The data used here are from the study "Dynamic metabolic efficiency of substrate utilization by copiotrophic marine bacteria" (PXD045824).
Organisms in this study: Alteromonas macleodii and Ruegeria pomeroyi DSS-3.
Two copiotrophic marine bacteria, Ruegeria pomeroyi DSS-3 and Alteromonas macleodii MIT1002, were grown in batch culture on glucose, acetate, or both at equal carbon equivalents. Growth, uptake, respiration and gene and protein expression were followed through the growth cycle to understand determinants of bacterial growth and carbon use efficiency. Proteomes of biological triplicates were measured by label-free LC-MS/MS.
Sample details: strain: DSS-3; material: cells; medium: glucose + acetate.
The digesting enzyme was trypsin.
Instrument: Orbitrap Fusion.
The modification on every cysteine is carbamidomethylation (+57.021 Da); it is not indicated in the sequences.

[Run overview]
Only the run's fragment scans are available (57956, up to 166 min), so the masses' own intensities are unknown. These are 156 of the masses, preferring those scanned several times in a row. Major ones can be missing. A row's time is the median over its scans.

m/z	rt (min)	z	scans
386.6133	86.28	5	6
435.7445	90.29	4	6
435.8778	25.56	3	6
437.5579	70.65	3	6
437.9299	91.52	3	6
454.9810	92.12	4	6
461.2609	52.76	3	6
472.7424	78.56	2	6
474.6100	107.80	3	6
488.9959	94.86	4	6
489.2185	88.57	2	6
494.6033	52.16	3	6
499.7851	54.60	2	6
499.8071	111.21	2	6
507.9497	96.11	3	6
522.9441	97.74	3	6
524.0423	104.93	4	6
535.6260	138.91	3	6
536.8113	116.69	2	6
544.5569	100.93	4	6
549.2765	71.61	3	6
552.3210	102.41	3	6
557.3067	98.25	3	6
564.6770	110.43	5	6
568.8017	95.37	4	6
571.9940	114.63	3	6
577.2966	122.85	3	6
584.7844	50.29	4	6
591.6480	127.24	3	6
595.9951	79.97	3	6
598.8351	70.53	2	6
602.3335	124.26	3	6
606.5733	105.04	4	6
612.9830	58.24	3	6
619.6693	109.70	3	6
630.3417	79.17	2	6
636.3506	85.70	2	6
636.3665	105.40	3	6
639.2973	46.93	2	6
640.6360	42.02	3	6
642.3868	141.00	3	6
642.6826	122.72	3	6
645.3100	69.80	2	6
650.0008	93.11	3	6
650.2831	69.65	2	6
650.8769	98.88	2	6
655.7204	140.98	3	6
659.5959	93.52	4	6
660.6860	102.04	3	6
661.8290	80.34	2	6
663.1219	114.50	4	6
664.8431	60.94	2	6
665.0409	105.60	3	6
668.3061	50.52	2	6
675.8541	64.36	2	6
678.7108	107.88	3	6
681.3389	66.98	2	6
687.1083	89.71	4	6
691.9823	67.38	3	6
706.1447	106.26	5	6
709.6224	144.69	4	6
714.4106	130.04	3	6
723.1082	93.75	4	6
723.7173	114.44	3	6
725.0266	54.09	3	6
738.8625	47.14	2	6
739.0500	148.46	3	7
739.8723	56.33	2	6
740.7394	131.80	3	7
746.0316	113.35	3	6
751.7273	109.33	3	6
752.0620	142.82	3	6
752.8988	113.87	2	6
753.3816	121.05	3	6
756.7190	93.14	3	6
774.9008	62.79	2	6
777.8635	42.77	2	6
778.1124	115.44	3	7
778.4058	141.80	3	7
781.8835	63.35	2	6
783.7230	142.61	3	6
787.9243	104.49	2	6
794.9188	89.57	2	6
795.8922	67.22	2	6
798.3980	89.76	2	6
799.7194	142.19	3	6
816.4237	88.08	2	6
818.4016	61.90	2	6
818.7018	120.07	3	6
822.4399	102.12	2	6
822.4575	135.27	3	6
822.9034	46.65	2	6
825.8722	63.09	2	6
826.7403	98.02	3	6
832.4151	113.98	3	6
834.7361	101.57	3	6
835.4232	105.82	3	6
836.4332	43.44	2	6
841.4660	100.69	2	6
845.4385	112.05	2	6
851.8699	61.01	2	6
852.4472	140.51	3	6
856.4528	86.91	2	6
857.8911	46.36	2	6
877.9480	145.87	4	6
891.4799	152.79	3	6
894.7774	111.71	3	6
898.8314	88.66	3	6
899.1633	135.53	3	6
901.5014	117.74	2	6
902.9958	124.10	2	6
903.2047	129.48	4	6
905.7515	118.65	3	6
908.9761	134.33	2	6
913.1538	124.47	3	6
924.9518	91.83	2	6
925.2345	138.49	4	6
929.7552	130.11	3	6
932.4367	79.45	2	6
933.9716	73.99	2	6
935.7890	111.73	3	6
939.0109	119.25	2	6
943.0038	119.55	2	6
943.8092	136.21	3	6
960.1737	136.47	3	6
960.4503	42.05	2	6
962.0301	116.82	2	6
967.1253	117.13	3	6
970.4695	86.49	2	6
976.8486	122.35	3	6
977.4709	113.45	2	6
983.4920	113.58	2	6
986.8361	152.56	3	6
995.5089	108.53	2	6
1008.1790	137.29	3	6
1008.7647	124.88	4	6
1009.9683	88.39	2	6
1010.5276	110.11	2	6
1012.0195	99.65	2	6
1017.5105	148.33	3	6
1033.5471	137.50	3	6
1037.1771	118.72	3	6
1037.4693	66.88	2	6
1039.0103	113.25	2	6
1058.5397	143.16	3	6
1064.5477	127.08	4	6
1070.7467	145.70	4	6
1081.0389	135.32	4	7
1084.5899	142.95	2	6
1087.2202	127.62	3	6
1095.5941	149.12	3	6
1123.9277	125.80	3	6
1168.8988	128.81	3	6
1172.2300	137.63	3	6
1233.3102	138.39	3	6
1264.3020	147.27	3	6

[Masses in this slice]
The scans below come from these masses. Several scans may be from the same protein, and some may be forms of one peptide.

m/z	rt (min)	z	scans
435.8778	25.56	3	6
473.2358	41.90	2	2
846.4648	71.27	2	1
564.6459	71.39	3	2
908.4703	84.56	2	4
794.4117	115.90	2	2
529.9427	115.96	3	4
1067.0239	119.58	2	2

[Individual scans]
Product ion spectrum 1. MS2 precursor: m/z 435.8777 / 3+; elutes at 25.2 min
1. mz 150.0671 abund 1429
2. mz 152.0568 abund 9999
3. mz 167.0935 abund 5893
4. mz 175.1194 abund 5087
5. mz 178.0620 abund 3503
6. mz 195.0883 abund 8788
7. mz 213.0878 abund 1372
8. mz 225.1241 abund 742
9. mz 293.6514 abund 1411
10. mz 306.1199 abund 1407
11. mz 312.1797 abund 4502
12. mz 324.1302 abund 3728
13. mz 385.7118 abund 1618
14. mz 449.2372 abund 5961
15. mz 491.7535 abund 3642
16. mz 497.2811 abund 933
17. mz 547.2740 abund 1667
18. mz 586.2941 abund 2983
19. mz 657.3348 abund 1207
Assigned peaks: 175.1194 [y1 +R], 312.1797 [y2 +H], 449.2372 [y3 +H], 225.1241 [y3^2], 586.2941 [y4 +H], 293.6514 [y4^2], 657.3348 [y5 +A], 385.7118 [y6^2 +L], 491.7535 [y8^2 +PD], 195.0883 [b2 +GH], 324.1302 [b3 +E], 547.2740 [y9-H2O^2], 306.1199 [b3-H2O], 167.0935 [a2], 213.0878 [int PD]
Top candidate: GHEPDLAHHHR [99%]
From: Glucose-6-phosphate isomerase (pgi, Q5LRS9)

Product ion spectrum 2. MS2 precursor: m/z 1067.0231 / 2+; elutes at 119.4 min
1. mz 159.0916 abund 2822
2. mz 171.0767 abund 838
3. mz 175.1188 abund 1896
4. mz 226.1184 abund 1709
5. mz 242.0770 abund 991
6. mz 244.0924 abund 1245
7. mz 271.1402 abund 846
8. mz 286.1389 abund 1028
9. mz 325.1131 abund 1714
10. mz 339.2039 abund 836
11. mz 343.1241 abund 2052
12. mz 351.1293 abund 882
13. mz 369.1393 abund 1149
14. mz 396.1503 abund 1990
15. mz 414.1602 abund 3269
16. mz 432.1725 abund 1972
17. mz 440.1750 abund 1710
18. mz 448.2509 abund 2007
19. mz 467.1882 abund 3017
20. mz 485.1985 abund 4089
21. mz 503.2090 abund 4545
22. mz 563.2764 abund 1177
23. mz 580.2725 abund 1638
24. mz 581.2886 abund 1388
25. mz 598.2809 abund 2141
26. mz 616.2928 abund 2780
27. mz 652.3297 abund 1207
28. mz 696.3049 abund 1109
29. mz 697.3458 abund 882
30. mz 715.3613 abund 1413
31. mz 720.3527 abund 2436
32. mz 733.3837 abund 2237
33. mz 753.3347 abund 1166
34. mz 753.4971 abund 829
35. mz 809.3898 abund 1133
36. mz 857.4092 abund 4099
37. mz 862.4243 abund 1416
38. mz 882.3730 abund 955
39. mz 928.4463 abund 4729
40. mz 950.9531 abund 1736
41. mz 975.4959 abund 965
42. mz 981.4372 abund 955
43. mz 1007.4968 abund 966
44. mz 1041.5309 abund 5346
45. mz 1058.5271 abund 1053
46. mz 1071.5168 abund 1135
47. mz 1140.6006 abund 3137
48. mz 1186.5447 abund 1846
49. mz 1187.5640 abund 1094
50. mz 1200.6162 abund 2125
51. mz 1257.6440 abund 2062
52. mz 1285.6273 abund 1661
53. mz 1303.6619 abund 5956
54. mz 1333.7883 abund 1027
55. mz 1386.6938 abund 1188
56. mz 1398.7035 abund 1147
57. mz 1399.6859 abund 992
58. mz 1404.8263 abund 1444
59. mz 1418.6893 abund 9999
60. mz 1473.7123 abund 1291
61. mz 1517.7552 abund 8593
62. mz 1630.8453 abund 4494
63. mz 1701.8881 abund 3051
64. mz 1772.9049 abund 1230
Assigned peaks: 720.3527 [y6], 857.4092 [y7 +H], 928.4463 [y8 +A], 1041.5309 [y9 +L], 1140.6006 [y10 +V], 1303.6619 [y11 +Y], 652.3297 [y11^2], 1418.6893 [y12 +D], 1517.7552 [y13 +V], 1630.8453 [y14 +L], 1701.8881 [y15 +A], 1772.9049 [y16 +A], 432.1725 [b5], 503.2090 [b6 +A], 616.2928 [b7 +L], 715.3613 [b8 +V], 950.9531 [b18^2], 1007.4968 [b19^2 +L], 242.0770 [b3-H2O], 343.1241 [b4-H2O], 414.1602 [b5-H2O], 485.1985 [b6-H2O], 598.2809 [b7-H2O], 697.3458 [b8-H2O]
Top candidate: DGSTAALVDYVLAHRDTDLT [99%]
From: Glucose-6-phosphate isomerase (pgi, Q5LRS9)
Likely interfering peptide: LVSLALRPAPVTDAWMSEGPQLEGIDTATR, 3+, precursor 1065.55. Ions: 175.1188 [y1], 448.2509 [y4], 563.2764 [y5], 733.3837 [y7], 753.4971 [b7], 862.4243 [y8], 1200.6162 [y11], 1257.6440 [y12], 1333.7883 [b13], 1404.8263 [b14], 1473.7123 [y14]

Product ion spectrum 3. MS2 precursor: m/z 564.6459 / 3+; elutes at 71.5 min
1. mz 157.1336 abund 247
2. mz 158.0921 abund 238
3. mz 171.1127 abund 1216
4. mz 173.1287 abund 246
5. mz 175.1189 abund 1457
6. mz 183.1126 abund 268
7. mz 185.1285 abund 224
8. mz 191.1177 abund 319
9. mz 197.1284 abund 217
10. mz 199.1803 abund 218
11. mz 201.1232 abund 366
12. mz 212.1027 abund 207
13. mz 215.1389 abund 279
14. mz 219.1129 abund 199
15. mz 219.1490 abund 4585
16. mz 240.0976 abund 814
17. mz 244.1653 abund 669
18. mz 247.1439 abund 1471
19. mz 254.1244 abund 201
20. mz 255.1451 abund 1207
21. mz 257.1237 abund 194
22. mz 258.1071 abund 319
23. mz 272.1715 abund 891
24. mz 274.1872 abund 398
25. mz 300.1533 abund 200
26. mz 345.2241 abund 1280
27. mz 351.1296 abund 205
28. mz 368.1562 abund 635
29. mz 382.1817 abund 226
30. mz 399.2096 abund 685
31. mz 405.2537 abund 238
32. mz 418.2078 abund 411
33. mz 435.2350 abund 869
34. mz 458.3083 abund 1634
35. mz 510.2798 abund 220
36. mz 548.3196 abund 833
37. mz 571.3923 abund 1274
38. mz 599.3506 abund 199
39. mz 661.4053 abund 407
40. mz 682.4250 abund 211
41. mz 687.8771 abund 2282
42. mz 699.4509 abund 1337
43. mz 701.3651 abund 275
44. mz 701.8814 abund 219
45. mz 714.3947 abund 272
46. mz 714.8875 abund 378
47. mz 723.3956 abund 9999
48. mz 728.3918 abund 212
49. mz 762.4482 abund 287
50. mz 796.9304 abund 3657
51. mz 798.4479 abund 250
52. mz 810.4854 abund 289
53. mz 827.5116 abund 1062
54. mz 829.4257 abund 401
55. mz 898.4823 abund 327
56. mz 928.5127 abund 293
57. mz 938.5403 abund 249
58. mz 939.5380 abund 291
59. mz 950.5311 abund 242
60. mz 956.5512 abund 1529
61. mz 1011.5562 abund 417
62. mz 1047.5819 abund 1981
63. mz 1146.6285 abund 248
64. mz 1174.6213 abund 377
Assigned peaks: 175.1189 [y1 +R], 272.1715 [y2 +P], 435.2350 [y3 +Y], 548.3196 [y4 +I], 661.4053 [y5 +L], 762.4482 [y6 +T], 950.5311 [y8 +ST], 1047.5819 [y9 +P], 687.8771 [y12^2 +GNR], 723.3956 [y13^2 +A], 796.9304 [y14^2 +F], 247.1439 [b2 +VF], 829.4257 [b8], 158.0921 [y1-NH3], 255.1451 [y2-NH3], 418.2078 [y3-NH3], 714.3947 [y13-H2O^2], 714.8875 [y13-NH3^2], 701.8814 [b13-H2O^2], 219.1490 [a2], 191.1177 [int FA-CO], 197.1284 [int TL-H2O], 215.1389 [int TL], 219.1129 [int FA], 399.2096 [int AGNR]
Top candidate: VFAGNRPSTTLIYPR [99%]
From: Glucose-6-phosphate isomerase (pgi, Q5LRS9)
Likely interfering peptide: AVEQQILAVR, 2+, precursor 563.83. Ions: 171.1127 [b2], 274.1872 [y2], 300.1533 [b3], 345.2241 [y3], 458.3083 [y4], 571.3923 [y5], 699.4509 [y6], 827.5116 [y7], 956.5512 [y8]

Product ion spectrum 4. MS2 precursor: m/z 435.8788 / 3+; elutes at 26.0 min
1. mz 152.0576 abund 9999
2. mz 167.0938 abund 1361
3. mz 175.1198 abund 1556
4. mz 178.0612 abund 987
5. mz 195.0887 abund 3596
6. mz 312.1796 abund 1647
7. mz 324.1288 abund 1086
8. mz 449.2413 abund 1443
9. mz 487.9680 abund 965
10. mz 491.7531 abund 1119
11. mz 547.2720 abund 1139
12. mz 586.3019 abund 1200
Same precursor as scan 1. Shared peaks include that scan's b2, b3, y1, y2, y3, y4 and y8^2.
Assigned peaks: 175.1198 [y1 +R], 312.1796 [y2 +H], 449.2413 [y3 +H], 586.3019 [y4 +H], 491.7531 [y8^2], 195.0887 [b2 +GH], 324.1288 [b3 +E], 547.2720 [y9-H2O^2], 167.0938 [a2]
Top candidate: GHEPDLAHHHR [99%]
From: Glucose-6-phosphate isomerase (pgi, Q5LRS9)

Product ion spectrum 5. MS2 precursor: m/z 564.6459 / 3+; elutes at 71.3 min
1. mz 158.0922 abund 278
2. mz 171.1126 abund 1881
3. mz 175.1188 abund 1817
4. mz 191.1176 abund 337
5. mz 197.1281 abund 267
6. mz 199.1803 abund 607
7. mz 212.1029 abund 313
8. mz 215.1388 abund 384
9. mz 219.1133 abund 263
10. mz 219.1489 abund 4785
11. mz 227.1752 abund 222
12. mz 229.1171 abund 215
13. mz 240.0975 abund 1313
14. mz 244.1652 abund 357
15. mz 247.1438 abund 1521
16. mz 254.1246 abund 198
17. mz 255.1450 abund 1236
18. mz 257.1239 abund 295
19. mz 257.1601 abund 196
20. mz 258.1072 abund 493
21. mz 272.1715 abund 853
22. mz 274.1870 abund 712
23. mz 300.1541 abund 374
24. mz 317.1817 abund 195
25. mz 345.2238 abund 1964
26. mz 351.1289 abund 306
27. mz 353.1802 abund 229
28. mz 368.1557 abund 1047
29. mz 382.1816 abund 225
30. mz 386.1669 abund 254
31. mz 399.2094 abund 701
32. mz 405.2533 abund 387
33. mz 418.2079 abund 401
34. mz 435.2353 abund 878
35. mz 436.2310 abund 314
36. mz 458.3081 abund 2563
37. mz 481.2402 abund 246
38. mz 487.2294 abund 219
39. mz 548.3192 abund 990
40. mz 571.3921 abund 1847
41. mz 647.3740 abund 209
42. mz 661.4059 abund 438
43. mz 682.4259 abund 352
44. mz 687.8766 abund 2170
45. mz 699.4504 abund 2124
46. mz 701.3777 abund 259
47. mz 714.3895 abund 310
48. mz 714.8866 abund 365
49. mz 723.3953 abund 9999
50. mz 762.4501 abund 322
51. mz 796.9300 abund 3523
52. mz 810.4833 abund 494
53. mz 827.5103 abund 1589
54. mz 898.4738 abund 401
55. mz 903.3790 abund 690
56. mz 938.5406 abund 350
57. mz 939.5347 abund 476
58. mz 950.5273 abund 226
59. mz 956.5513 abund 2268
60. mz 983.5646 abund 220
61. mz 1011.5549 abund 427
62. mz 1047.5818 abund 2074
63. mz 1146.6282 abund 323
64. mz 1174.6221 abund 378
Same precursor as scan 3 and at about the same time. Shared peaks include scan 3's y4, y5, y6, y8, y9, y12^2, y13^2 and y14^2.
Assigned peaks: 175.1188 [y1 +R], 272.1715 [y2 +P], 435.2353 [y3 +Y], 548.3192 [y4 +I], 661.4059 [y5 +L], 762.4501 [y6 +T], 950.5273 [y8 +ST], 1047.5818 [y9 +P], 687.8766 [y12^2 +GNR], 723.3953 [y13^2 +A], 796.9300 [y14^2 +F], 247.1438 [b2 +VF], 158.0922 [y1-NH3], 255.1450 [y2-NH3], 418.2079 [y3-NH3], 714.3895 [y13-H2O^2], 714.8866 [y13-NH3^2], 219.1489 [a2], 191.1176 [int FA-CO], 197.1281 [int TL-H2O], 199.1803 [int LI-CO], 215.1388 [int TL], 219.1133 [int FA], 227.1752 [int LI], 399.2094 [int AGNR]
Top candidate: VFAGNRPSTTLIYPR [99%]
From: Glucose-6-phosphate isomerase (pgi, Q5LRS9)
Likely interfering peptide: AVEQQILAVR, 2+, precursor 563.83. Ions: 171.1126 [b2], 274.1870 [y2], 300.1541 [b3], 345.2238 [y3], 458.3081 [y4], 571.3921 [y5], 699.4504 [y6], 827.5103 [y7], 956.5513 [y8]

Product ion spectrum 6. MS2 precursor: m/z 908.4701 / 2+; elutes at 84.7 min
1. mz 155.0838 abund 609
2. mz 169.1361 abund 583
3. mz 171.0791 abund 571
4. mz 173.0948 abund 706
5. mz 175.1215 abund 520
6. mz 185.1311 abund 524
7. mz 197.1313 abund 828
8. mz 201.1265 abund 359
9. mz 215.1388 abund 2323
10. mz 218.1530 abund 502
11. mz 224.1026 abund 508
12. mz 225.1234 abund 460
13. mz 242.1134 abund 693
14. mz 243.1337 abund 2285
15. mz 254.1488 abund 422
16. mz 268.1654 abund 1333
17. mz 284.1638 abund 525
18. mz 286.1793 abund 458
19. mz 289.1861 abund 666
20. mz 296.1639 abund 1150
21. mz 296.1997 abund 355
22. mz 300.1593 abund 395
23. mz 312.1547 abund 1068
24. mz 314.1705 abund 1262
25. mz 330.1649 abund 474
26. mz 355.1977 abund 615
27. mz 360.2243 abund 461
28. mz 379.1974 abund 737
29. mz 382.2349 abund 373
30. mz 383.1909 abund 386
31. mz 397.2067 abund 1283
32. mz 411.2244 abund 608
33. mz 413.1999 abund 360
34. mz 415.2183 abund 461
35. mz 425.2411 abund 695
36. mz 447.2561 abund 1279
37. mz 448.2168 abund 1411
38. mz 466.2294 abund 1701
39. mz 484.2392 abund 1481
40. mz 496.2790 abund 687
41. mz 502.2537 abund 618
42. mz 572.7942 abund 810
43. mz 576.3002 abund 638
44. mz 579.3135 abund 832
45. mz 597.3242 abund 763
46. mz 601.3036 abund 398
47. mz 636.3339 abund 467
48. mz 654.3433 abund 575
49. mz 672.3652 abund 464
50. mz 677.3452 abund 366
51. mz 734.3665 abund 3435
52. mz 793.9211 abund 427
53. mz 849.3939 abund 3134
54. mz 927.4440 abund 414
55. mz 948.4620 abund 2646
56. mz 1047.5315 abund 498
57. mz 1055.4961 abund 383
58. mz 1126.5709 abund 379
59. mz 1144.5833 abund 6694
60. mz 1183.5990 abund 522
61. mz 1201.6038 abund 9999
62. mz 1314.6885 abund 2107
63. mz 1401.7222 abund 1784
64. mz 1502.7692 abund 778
Assigned peaks: 289.1861 [y3 +AAK], 360.2243 [y4 +A], 447.2561 [y5 +S], 576.3002 [y6 +E], 677.3452 [y7 +T], 734.3665 [y8 +G], 849.3939 [y9 +D], 948.4620 [y10 +V], 1047.5315 [y11 +V], 1144.5833 [y12 +P], 572.7942 [y12^2], 1201.6038 [y13 +G], 601.3036 [y13^2], 1314.6885 [y14 +L], 1401.7222 [y15 +S], 1502.7692 [y16 +T], 243.1337 [b2 +EL], 314.1705 [b3 +A], 415.2183 [b4 +T], 502.2537 [b5 +S], 1126.5709 [y12-H2O], 1183.5990 [y13-H2O], 225.1234 [b2-H2O], 296.1639 [b3-H2O], 397.2067 [b4-H2O], 484.2392 [b5-H2O], 597.3242 [b6-H2O], 654.3433 [b7-H2O], 215.1388 [a2], 286.1793 [a3], 254.1488 [int GPV], 268.1654 [int LGP], 355.1977 [int SLGP], 411.2244 [int PVVD]
Top candidate: ELATSLGPVVDGTESAAAK [99%]
From: Glucose-6-phosphate isomerase (pgi, Q5LRS9)

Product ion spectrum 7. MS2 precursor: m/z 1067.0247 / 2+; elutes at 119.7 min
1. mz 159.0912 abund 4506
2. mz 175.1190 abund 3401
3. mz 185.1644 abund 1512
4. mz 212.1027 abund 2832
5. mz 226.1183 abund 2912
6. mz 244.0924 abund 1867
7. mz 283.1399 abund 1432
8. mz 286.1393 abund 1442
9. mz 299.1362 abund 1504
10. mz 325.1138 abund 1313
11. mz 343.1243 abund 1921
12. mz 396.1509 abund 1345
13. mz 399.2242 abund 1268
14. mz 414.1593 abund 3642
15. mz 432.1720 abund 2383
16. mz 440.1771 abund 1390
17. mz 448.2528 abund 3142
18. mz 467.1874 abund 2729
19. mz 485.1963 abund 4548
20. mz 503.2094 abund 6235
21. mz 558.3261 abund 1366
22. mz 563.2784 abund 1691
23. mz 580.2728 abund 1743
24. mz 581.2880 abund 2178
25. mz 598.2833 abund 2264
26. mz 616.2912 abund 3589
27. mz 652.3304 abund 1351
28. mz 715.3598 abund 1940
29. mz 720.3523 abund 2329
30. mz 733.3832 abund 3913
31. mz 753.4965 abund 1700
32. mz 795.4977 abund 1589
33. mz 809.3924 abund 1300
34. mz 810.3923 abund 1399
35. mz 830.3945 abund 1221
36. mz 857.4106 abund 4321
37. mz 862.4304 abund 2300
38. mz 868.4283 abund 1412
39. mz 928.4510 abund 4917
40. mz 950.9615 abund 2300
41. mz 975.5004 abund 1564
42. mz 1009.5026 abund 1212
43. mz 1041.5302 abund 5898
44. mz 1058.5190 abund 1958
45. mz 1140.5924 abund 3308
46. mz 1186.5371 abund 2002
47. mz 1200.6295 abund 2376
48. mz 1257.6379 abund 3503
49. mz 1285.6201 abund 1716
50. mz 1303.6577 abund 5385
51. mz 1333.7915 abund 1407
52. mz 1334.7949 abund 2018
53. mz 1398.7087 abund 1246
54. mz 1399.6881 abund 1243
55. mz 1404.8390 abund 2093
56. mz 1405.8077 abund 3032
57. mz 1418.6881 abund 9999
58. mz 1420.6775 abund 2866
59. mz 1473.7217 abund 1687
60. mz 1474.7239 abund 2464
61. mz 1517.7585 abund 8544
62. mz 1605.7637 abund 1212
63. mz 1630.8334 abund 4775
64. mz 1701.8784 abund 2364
Same precursor as scan 2 and at about the same time. Shared peaks include scan 2's y9, y10, y11, y11^2, y12, y13, y14 and y15.
Assigned peaks: 720.3523 [y6], 857.4106 [y7 +H], 928.4510 [y8 +A], 1041.5302 [y9 +L], 1140.5924 [y10 +V], 1303.6577 [y11 +Y], 652.3304 [y11^2], 1418.6881 [y12 +D], 1517.7585 [y13 +V], 1630.8334 [y14 +L], 1701.8784 [y15 +A], 1009.5026 [y19^2], 432.1720 [b5], 503.2094 [b6 +A], 616.2912 [b7 +L], 715.3598 [b8 +V], 830.3945 [b9 +D], 950.9615 [b18^2], 343.1243 [b4-H2O], 414.1593 [b5-H2O], 485.1963 [b6-H2O], 598.2833 [b7-H2O], 1058.5190 [prec-NH3^2], 399.2242 [int ALVD]
Top candidate: DGSTAALVDYVLAHRDTDLT [99%]
From: Glucose-6-phosphate isomerase (pgi, Q5LRS9)
Likely interfering peptide: LVSLALRPAPVTDAWMSEGPQLEGIDTATR, 3+, precursor 1065.55. Ions: 175.1190 [y1], 448.2528 [y4], 563.2784 [y5], 733.3832 [y7], 753.4965 [b7], 862.4304 [y8], 1257.6379 [y12], 1473.7217 [y14]

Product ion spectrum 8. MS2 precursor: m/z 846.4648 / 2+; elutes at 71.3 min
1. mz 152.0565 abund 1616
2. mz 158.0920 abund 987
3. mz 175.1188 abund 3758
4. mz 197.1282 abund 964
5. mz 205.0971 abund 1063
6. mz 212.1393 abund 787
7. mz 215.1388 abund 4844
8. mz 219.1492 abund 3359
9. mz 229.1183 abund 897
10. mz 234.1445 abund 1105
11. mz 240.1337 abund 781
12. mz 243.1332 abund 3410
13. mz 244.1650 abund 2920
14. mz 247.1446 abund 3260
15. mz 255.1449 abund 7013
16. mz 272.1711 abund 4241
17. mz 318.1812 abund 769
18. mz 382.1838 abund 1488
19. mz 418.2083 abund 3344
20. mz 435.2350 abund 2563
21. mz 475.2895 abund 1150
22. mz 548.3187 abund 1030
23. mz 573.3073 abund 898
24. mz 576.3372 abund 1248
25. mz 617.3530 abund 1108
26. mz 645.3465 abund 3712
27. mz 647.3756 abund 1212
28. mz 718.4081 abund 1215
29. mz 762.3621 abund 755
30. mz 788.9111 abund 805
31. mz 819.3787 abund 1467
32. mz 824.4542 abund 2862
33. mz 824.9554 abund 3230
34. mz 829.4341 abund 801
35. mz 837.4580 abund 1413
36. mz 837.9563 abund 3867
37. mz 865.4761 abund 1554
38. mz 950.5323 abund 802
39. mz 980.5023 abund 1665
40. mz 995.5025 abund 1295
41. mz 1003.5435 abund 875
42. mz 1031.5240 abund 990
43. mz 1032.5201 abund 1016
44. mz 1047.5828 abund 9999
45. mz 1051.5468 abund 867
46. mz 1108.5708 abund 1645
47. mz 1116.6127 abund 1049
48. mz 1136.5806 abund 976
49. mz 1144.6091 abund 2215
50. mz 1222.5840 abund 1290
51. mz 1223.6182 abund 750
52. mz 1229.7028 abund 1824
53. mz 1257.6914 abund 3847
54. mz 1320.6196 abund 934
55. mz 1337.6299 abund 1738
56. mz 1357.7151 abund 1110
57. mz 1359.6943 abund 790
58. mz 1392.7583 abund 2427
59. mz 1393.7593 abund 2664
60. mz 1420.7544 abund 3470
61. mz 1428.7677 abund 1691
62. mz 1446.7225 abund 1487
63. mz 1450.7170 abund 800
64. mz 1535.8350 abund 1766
The same neutral mass as scan 3, at another charge and at about the same time. The peaks in common include scan 3's b2, b8, y1, y2, y3, y4, y8 and y9.
Assigned peaks: 175.1188 [y1 +R], 272.1711 [y2 +P], 435.2350 [y3 +Y], 548.3187 [y4 +I], 950.5323 [y8], 1047.5828 [y9 +P], 247.1446 [b2 +VF], 318.1812 [b3 +A], 645.3465 [b6 +GNR], 829.4341 [b8 +PS], 1031.5240 [b10 +TT], 1144.6091 [b11 +L], 1257.6914 [b12 +I], 1420.7544 [b13 +Y], 158.0920 [y1-NH3], 255.1449 [y2-NH3], 418.2083 [y3-NH3], 1357.7151 [y12-NH3], 1428.7677 [y13-NH3], 219.1492 [a2], 617.3530 [a6], 1116.6127 [a11], 1229.7028 [a12], 1392.7583 [a13], 837.4580 [prec-H2O^2], 837.9563 [prec-NH3^2], 197.1282 [int TL-H2O], 215.1388 [int TL], 1032.5201 [b10 isotope], 1393.7593 [a13 isotope]
Top candidate: VFAGNRPSTTLIYPR [99%]
From: Glucose-6-phosphate isomerase (pgi, Q5LRS9)

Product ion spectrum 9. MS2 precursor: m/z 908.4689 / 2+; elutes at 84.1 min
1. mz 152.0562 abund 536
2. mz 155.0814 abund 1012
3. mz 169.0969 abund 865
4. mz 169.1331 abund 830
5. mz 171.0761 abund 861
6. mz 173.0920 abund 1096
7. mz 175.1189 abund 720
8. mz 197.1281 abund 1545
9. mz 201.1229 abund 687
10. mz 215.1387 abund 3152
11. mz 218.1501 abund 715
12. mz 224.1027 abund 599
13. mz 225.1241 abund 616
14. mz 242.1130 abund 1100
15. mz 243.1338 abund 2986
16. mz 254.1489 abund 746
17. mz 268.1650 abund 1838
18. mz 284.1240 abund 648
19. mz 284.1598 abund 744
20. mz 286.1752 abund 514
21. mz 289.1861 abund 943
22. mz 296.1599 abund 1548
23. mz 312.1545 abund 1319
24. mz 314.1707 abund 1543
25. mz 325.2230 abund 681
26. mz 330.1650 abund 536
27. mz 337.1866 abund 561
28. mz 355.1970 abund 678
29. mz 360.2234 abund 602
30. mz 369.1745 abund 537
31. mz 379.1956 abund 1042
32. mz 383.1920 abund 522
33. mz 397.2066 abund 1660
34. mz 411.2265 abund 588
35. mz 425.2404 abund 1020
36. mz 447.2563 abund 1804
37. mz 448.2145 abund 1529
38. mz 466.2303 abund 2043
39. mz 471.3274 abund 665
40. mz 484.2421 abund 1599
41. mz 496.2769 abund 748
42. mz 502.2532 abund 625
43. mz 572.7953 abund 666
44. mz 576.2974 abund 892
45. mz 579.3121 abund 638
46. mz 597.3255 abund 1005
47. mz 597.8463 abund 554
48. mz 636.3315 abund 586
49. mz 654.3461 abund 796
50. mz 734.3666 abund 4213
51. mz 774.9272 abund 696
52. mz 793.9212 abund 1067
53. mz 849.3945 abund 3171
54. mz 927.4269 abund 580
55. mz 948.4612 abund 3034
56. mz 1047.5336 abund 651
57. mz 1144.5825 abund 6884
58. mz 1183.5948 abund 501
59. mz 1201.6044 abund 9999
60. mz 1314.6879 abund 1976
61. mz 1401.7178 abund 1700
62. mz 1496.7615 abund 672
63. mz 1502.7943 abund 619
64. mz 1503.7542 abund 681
Same precursor as scan 6. The peaks in common include scan 6's y9, y10, y11, y12, y12^2, y13, y14 and y15.
Assigned peaks: 218.1501 [y2 +AK], 289.1861 [y3 +A], 360.2234 [y4 +A], 447.2563 [y5 +S], 576.2974 [y6 +E], 734.3666 [y8 +GT], 849.3945 [y9 +D], 948.4612 [y10 +V], 1047.5336 [y11 +V], 1144.5825 [y12 +P], 572.7953 [y12^2], 1201.6044 [y13 +G], 1314.6879 [y14 +L], 1401.7178 [y15 +S], 243.1338 [b2 +EL], 314.1707 [b3 +A], 502.2532 [b5 +TS], 201.1229 [y2-NH3], 1183.5948 [y13-H2O], 225.1241 [b2-H2O], 296.1599 [b3-H2O], 397.2066 [b4-H2O], 484.2421 [b5-H2O], 597.3255 [b6-H2O], 654.3461 [b7-H2O], 215.1387 [a2], 286.1752 [a3], 155.0814 [int GP], 169.1331 [int PV-CO], 173.0920 [int AT], 197.1281 [int PV], 254.1489 [int GPV], 268.1650 [int LGP], 355.1970 [int SLGP], 411.2265 [int PVVD]
Top candidate: ELATSLGPVVDGTESAAAK [99%]
From: Glucose-6-phosphate isomerase (pgi, Q5LRS9)

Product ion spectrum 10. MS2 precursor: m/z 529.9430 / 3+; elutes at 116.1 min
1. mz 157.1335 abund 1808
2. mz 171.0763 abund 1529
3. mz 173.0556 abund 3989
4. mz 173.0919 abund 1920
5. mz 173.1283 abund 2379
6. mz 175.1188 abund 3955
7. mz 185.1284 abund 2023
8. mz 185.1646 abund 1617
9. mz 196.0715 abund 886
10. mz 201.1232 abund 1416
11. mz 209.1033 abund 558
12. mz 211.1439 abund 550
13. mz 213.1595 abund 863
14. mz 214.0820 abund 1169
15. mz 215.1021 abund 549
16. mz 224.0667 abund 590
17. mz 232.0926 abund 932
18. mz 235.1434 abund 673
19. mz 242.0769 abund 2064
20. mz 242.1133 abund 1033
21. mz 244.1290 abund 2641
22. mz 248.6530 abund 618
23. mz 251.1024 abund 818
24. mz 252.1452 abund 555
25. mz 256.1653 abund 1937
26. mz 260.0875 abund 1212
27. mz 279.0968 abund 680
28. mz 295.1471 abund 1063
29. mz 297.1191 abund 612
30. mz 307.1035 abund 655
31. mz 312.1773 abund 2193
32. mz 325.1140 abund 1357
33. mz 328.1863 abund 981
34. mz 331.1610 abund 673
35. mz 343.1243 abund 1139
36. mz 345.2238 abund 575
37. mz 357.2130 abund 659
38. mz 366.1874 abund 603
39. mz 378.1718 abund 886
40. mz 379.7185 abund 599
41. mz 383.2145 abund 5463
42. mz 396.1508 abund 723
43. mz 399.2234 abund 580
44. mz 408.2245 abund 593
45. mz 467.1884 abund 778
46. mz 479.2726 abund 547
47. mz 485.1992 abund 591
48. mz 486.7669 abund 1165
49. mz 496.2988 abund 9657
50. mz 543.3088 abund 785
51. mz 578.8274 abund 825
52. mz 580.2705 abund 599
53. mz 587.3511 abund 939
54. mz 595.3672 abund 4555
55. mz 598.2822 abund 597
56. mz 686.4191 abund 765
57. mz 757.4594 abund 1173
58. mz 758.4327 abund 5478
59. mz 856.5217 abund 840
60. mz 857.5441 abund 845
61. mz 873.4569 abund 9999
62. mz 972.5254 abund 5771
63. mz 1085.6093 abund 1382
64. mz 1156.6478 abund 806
Relative to scan 2, the neutral mass is about 545.22 Da lighter. Shifted by that mass: scan 2's y7 to 312.1773 (y2 here), y8 to 383.2145 (y3 here), y9 to 496.2988 (y4 here), y10 to 595.3672 (y5 here), y11 to 758.4327 (y6 here).
Assigned peaks: 175.1188 [y1 +R], 312.1773 [y2 +H], 383.2145 [y3 +A], 496.2988 [y4 +L], 248.6530 [y4^2], 595.3672 [y5 +V], 758.4327 [y6 +Y], 379.7185 [y6^2], 873.4569 [y7 +D], 972.5254 [y8 +V], 486.7669 [y8^2], 1085.6093 [y9 +L], 543.3088 [y9^2], 1156.6478 [y10 +A], 578.8274 [y10^2], 173.0556 [b2 +DG], 260.0875 [b3 +S], 366.1874 [y3-NH3], 479.2726 [y4-NH3], 242.0769 [b3-H2O], 343.1243 [b4-H2O], 485.1992 [b6-H2O], 598.2822 [b7-H2O], 232.0926 [a3], 157.1335 [int AL-CO], 173.0919 [int TA], 185.1284 [int AL], 185.1646 [int LV-CO], 209.1033 [int AH], 213.1595 [int LV], 215.1021 [int VD], 244.1290 [int TAA], 251.1024 [int DY-CO], 256.1653 [int AAL], 279.0968 [int DY], 328.1863 [int LVD], 331.1610 [int STAA], 357.2130 [int TAAL], 399.2234 [int ALVD]
Top candidate: DGSTAALVDYVLAHR [99%]
From: Glucose-6-phosphate isomerase (pgi, Q5LRS9)
Likely interfering peptide: SIVAVLEGLR, 2+, precursor 528.82. Ions: 201.1232 [b2], 345.2238 [y3], 587.3511 [y5], 686.4191 [y6], 757.4594 [y7], 856.5217 [y8]

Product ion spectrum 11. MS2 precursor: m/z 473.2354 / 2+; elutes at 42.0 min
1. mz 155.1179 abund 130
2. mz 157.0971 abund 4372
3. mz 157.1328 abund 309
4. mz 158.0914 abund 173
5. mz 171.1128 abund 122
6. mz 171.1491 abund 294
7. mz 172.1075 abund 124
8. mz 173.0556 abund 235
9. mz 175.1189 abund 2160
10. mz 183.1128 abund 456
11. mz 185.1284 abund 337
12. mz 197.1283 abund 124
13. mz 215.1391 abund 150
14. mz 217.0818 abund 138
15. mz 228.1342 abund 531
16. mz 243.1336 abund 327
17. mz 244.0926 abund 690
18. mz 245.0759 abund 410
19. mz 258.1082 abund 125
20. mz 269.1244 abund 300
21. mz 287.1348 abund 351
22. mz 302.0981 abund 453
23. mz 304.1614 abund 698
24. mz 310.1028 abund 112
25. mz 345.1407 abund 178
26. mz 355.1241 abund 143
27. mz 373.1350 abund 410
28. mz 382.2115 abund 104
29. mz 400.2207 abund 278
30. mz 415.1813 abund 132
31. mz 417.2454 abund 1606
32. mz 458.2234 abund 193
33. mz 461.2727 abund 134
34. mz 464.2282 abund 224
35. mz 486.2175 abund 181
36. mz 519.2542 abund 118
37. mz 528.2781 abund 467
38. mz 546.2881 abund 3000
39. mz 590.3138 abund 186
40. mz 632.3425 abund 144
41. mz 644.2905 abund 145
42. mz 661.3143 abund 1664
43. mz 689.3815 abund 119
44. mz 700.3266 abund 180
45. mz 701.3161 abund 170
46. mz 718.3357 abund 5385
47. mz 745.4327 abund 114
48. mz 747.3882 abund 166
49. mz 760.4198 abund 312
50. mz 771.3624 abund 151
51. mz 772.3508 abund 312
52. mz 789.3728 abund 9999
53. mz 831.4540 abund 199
Assigned peaks: 175.1189 [y1 +R], 304.1614 [y2 +E], 417.2454 [y3 +L], 546.2881 [y4 +E], 661.3143 [y5 +D], 718.3357 [y6 +G], 789.3728 [y7 +A], 157.0971 [b2 +GV], 228.1342 [b3 +A], 158.0914 [y1-NH3], 287.1348 [y2-NH3], 400.2207 [y3-NH3], 528.2781 [y4-H2O], 644.2905 [y5-NH3], 700.3266 [y6-H2O], 701.3161 [y6-NH3], 772.3508 [y7-NH3], 464.2282 [prec-H2O^2], 171.1128 [int VA], 173.0556 [int GD], 215.1391 [int EL-CO], 217.0818 [int DE-CO], 243.1336 [int EL], 244.0926 [int AGD], 245.0759 [int DE], 302.0981 [int GDE], 373.1350 [int AGDE], 415.1813 [int GDEL]
Top candidate: GVAGDELER [99%]
From: Glucose-6-phosphate isomerase (pgi, Q5LRS9)
Likely interfering peptide: IAAVEGASVK, 2+, precursor 472.77. Ions: 185.1284 [b2], 461.2727 [y5], 590.3138 [y6], 689.3815 [y7], 760.4198 [y8], 831.4540 [y9]

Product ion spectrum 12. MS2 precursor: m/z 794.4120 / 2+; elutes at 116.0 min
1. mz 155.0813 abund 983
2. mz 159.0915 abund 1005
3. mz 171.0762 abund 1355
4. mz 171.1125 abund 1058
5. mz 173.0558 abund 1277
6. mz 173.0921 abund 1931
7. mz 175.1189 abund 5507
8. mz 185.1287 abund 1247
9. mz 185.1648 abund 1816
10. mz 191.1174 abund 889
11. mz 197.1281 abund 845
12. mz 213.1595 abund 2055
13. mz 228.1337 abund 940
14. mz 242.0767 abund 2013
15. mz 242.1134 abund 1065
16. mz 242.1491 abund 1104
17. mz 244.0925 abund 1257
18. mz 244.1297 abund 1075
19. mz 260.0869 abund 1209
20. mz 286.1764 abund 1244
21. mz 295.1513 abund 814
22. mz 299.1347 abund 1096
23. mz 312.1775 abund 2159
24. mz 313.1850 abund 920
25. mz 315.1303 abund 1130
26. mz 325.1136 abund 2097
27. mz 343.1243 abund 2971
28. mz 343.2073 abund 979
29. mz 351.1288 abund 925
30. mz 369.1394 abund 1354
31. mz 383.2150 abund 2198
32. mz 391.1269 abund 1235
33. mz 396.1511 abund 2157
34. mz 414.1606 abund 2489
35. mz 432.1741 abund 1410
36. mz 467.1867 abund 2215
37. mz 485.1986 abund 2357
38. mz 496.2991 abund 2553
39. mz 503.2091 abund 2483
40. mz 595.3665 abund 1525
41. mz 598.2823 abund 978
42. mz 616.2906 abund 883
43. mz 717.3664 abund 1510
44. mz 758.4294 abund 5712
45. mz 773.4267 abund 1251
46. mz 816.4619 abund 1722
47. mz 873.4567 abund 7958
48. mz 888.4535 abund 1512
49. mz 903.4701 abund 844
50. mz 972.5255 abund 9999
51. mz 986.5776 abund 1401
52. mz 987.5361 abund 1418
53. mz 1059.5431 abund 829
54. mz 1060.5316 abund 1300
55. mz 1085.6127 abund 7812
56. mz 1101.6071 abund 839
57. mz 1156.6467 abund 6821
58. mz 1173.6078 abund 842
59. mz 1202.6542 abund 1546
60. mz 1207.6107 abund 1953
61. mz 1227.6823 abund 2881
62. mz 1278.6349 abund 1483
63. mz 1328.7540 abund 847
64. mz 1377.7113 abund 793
Same neutral mass as scan 10, at another charge and at about the same time. Shared peaks include that scan's y3, y4, y5, y6, y7, y8, y9 and y10.
Assigned peaks: 175.1189 [y1 +R], 312.1775 [y2 +H], 383.2150 [y3 +A], 496.2991 [y4 +L], 595.3665 [y5 +V], 758.4294 [y6 +Y], 873.4567 [y7 +D], 972.5255 [y8 +V], 1085.6127 [y9 +L], 1156.6467 [y10 +A], 1227.6823 [y11 +A], 173.0558 [b2 +DG], 260.0869 [b3 +S], 432.1741 [b5 +TA], 503.2091 [b6 +A], 616.2906 [b7 +L], 295.1513 [y2-NH3], 242.0767 [b3-H2O], 343.1243 [b4-H2O], 414.1606 [b5-H2O], 485.1986 [b6-H2O], 598.2823 [b7-H2O], 155.0813 [int TA-H2O], 173.0921 [int TA], 185.1287 [int AL], 185.1648 [int LV-CO], 213.1595 [int LV], 244.1297 [int TAA]
Top candidate: DGSTAALVDYVLAHR [99%]
From: Glucose-6-phosphate isomerase (pgi, Q5LRS9)

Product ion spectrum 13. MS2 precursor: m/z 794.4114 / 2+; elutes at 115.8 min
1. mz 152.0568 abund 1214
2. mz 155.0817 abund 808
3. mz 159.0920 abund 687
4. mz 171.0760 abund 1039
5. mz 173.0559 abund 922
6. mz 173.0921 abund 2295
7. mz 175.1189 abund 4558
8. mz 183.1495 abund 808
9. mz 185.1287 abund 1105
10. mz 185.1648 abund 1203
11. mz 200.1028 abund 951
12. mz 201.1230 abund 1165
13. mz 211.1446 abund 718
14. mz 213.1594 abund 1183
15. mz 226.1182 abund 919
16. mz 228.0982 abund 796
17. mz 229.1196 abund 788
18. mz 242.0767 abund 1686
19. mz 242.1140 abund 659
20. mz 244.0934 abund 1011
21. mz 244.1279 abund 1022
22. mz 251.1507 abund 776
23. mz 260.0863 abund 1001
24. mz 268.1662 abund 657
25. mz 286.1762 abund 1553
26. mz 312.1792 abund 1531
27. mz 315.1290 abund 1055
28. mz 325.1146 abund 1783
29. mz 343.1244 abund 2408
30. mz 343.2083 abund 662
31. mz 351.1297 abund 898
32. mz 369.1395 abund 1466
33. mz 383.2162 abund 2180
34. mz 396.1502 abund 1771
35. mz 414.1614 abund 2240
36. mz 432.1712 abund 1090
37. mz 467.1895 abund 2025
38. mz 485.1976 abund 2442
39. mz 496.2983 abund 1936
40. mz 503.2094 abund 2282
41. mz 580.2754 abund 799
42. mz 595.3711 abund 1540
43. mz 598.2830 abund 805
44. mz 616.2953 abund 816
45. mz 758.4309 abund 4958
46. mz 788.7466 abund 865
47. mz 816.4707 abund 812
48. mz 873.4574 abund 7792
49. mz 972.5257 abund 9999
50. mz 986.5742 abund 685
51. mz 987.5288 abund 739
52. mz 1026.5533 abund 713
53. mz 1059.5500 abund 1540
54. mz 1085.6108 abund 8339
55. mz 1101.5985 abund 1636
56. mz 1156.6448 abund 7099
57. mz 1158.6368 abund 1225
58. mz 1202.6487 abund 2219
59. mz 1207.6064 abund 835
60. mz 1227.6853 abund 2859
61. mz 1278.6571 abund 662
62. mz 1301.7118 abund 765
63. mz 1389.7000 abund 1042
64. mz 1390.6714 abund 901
The same neutral mass as scan 10, at another charge and at about the same time. Shared peaks include that scan's y3, y4, y5, y6, y7, y8, y9 and y10.
Assigned peaks: 175.1189 [y1 +R], 312.1792 [y2 +H], 383.2162 [y3 +A], 496.2983 [y4 +L], 595.3711 [y5 +V], 758.4309 [y6 +Y], 873.4574 [y7 +D], 972.5257 [y8 +V], 1085.6108 [y9 +L], 1156.6448 [y10 +A], 1227.6853 [y11 +A], 173.0559 [b2 +DG], 260.0863 [b3 +S], 432.1712 [b5 +TA], 503.2094 [b6 +A], 616.2953 [b7 +L], 242.0767 [b3-H2O], 343.1244 [b4-H2O], 414.1614 [b5-H2O], 485.1976 [b6-H2O], 598.2830 [b7-H2O], 155.0817 [int TA-H2O], 173.0921 [int TA], 185.1287 [int AL], 185.1648 [int LV-CO], 213.1594 [int LV], 226.1182 [int TAA-H2O], 244.1279 [int TAA]
Top candidate: DGSTAALVDYVLAHR [99%]
From: Glucose-6-phosphate isomerase (pgi, Q5LRS9)

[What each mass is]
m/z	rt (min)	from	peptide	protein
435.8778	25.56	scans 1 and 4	GHEPDLAHHHR	pgi
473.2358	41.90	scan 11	GVAGDELER	pgi
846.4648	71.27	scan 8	VFAGNRPSTTLIYPR	pgi
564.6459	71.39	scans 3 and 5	VFAGNRPSTTLIYPR	pgi
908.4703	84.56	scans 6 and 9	ELATSLGPVVDGTESAAAK	pgi
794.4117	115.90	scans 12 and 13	DGSTAALVDYVLAHR	pgi
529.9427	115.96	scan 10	DGSTAALVDYVLAHR	pgi
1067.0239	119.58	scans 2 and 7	DGSTAALVDYVLAHRDTDLT	pgi

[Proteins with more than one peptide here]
- Scans 1, 2, 3, 4, 5, 6, 7, 8, 9, 10, 11, 12 and 13: 6 peptides of Glucose-6-phosphate isomerase (pgi, Q5LRS9). These scans cover residues 394-404, 434-442, 448-462 and 501-539 of its 539 residues.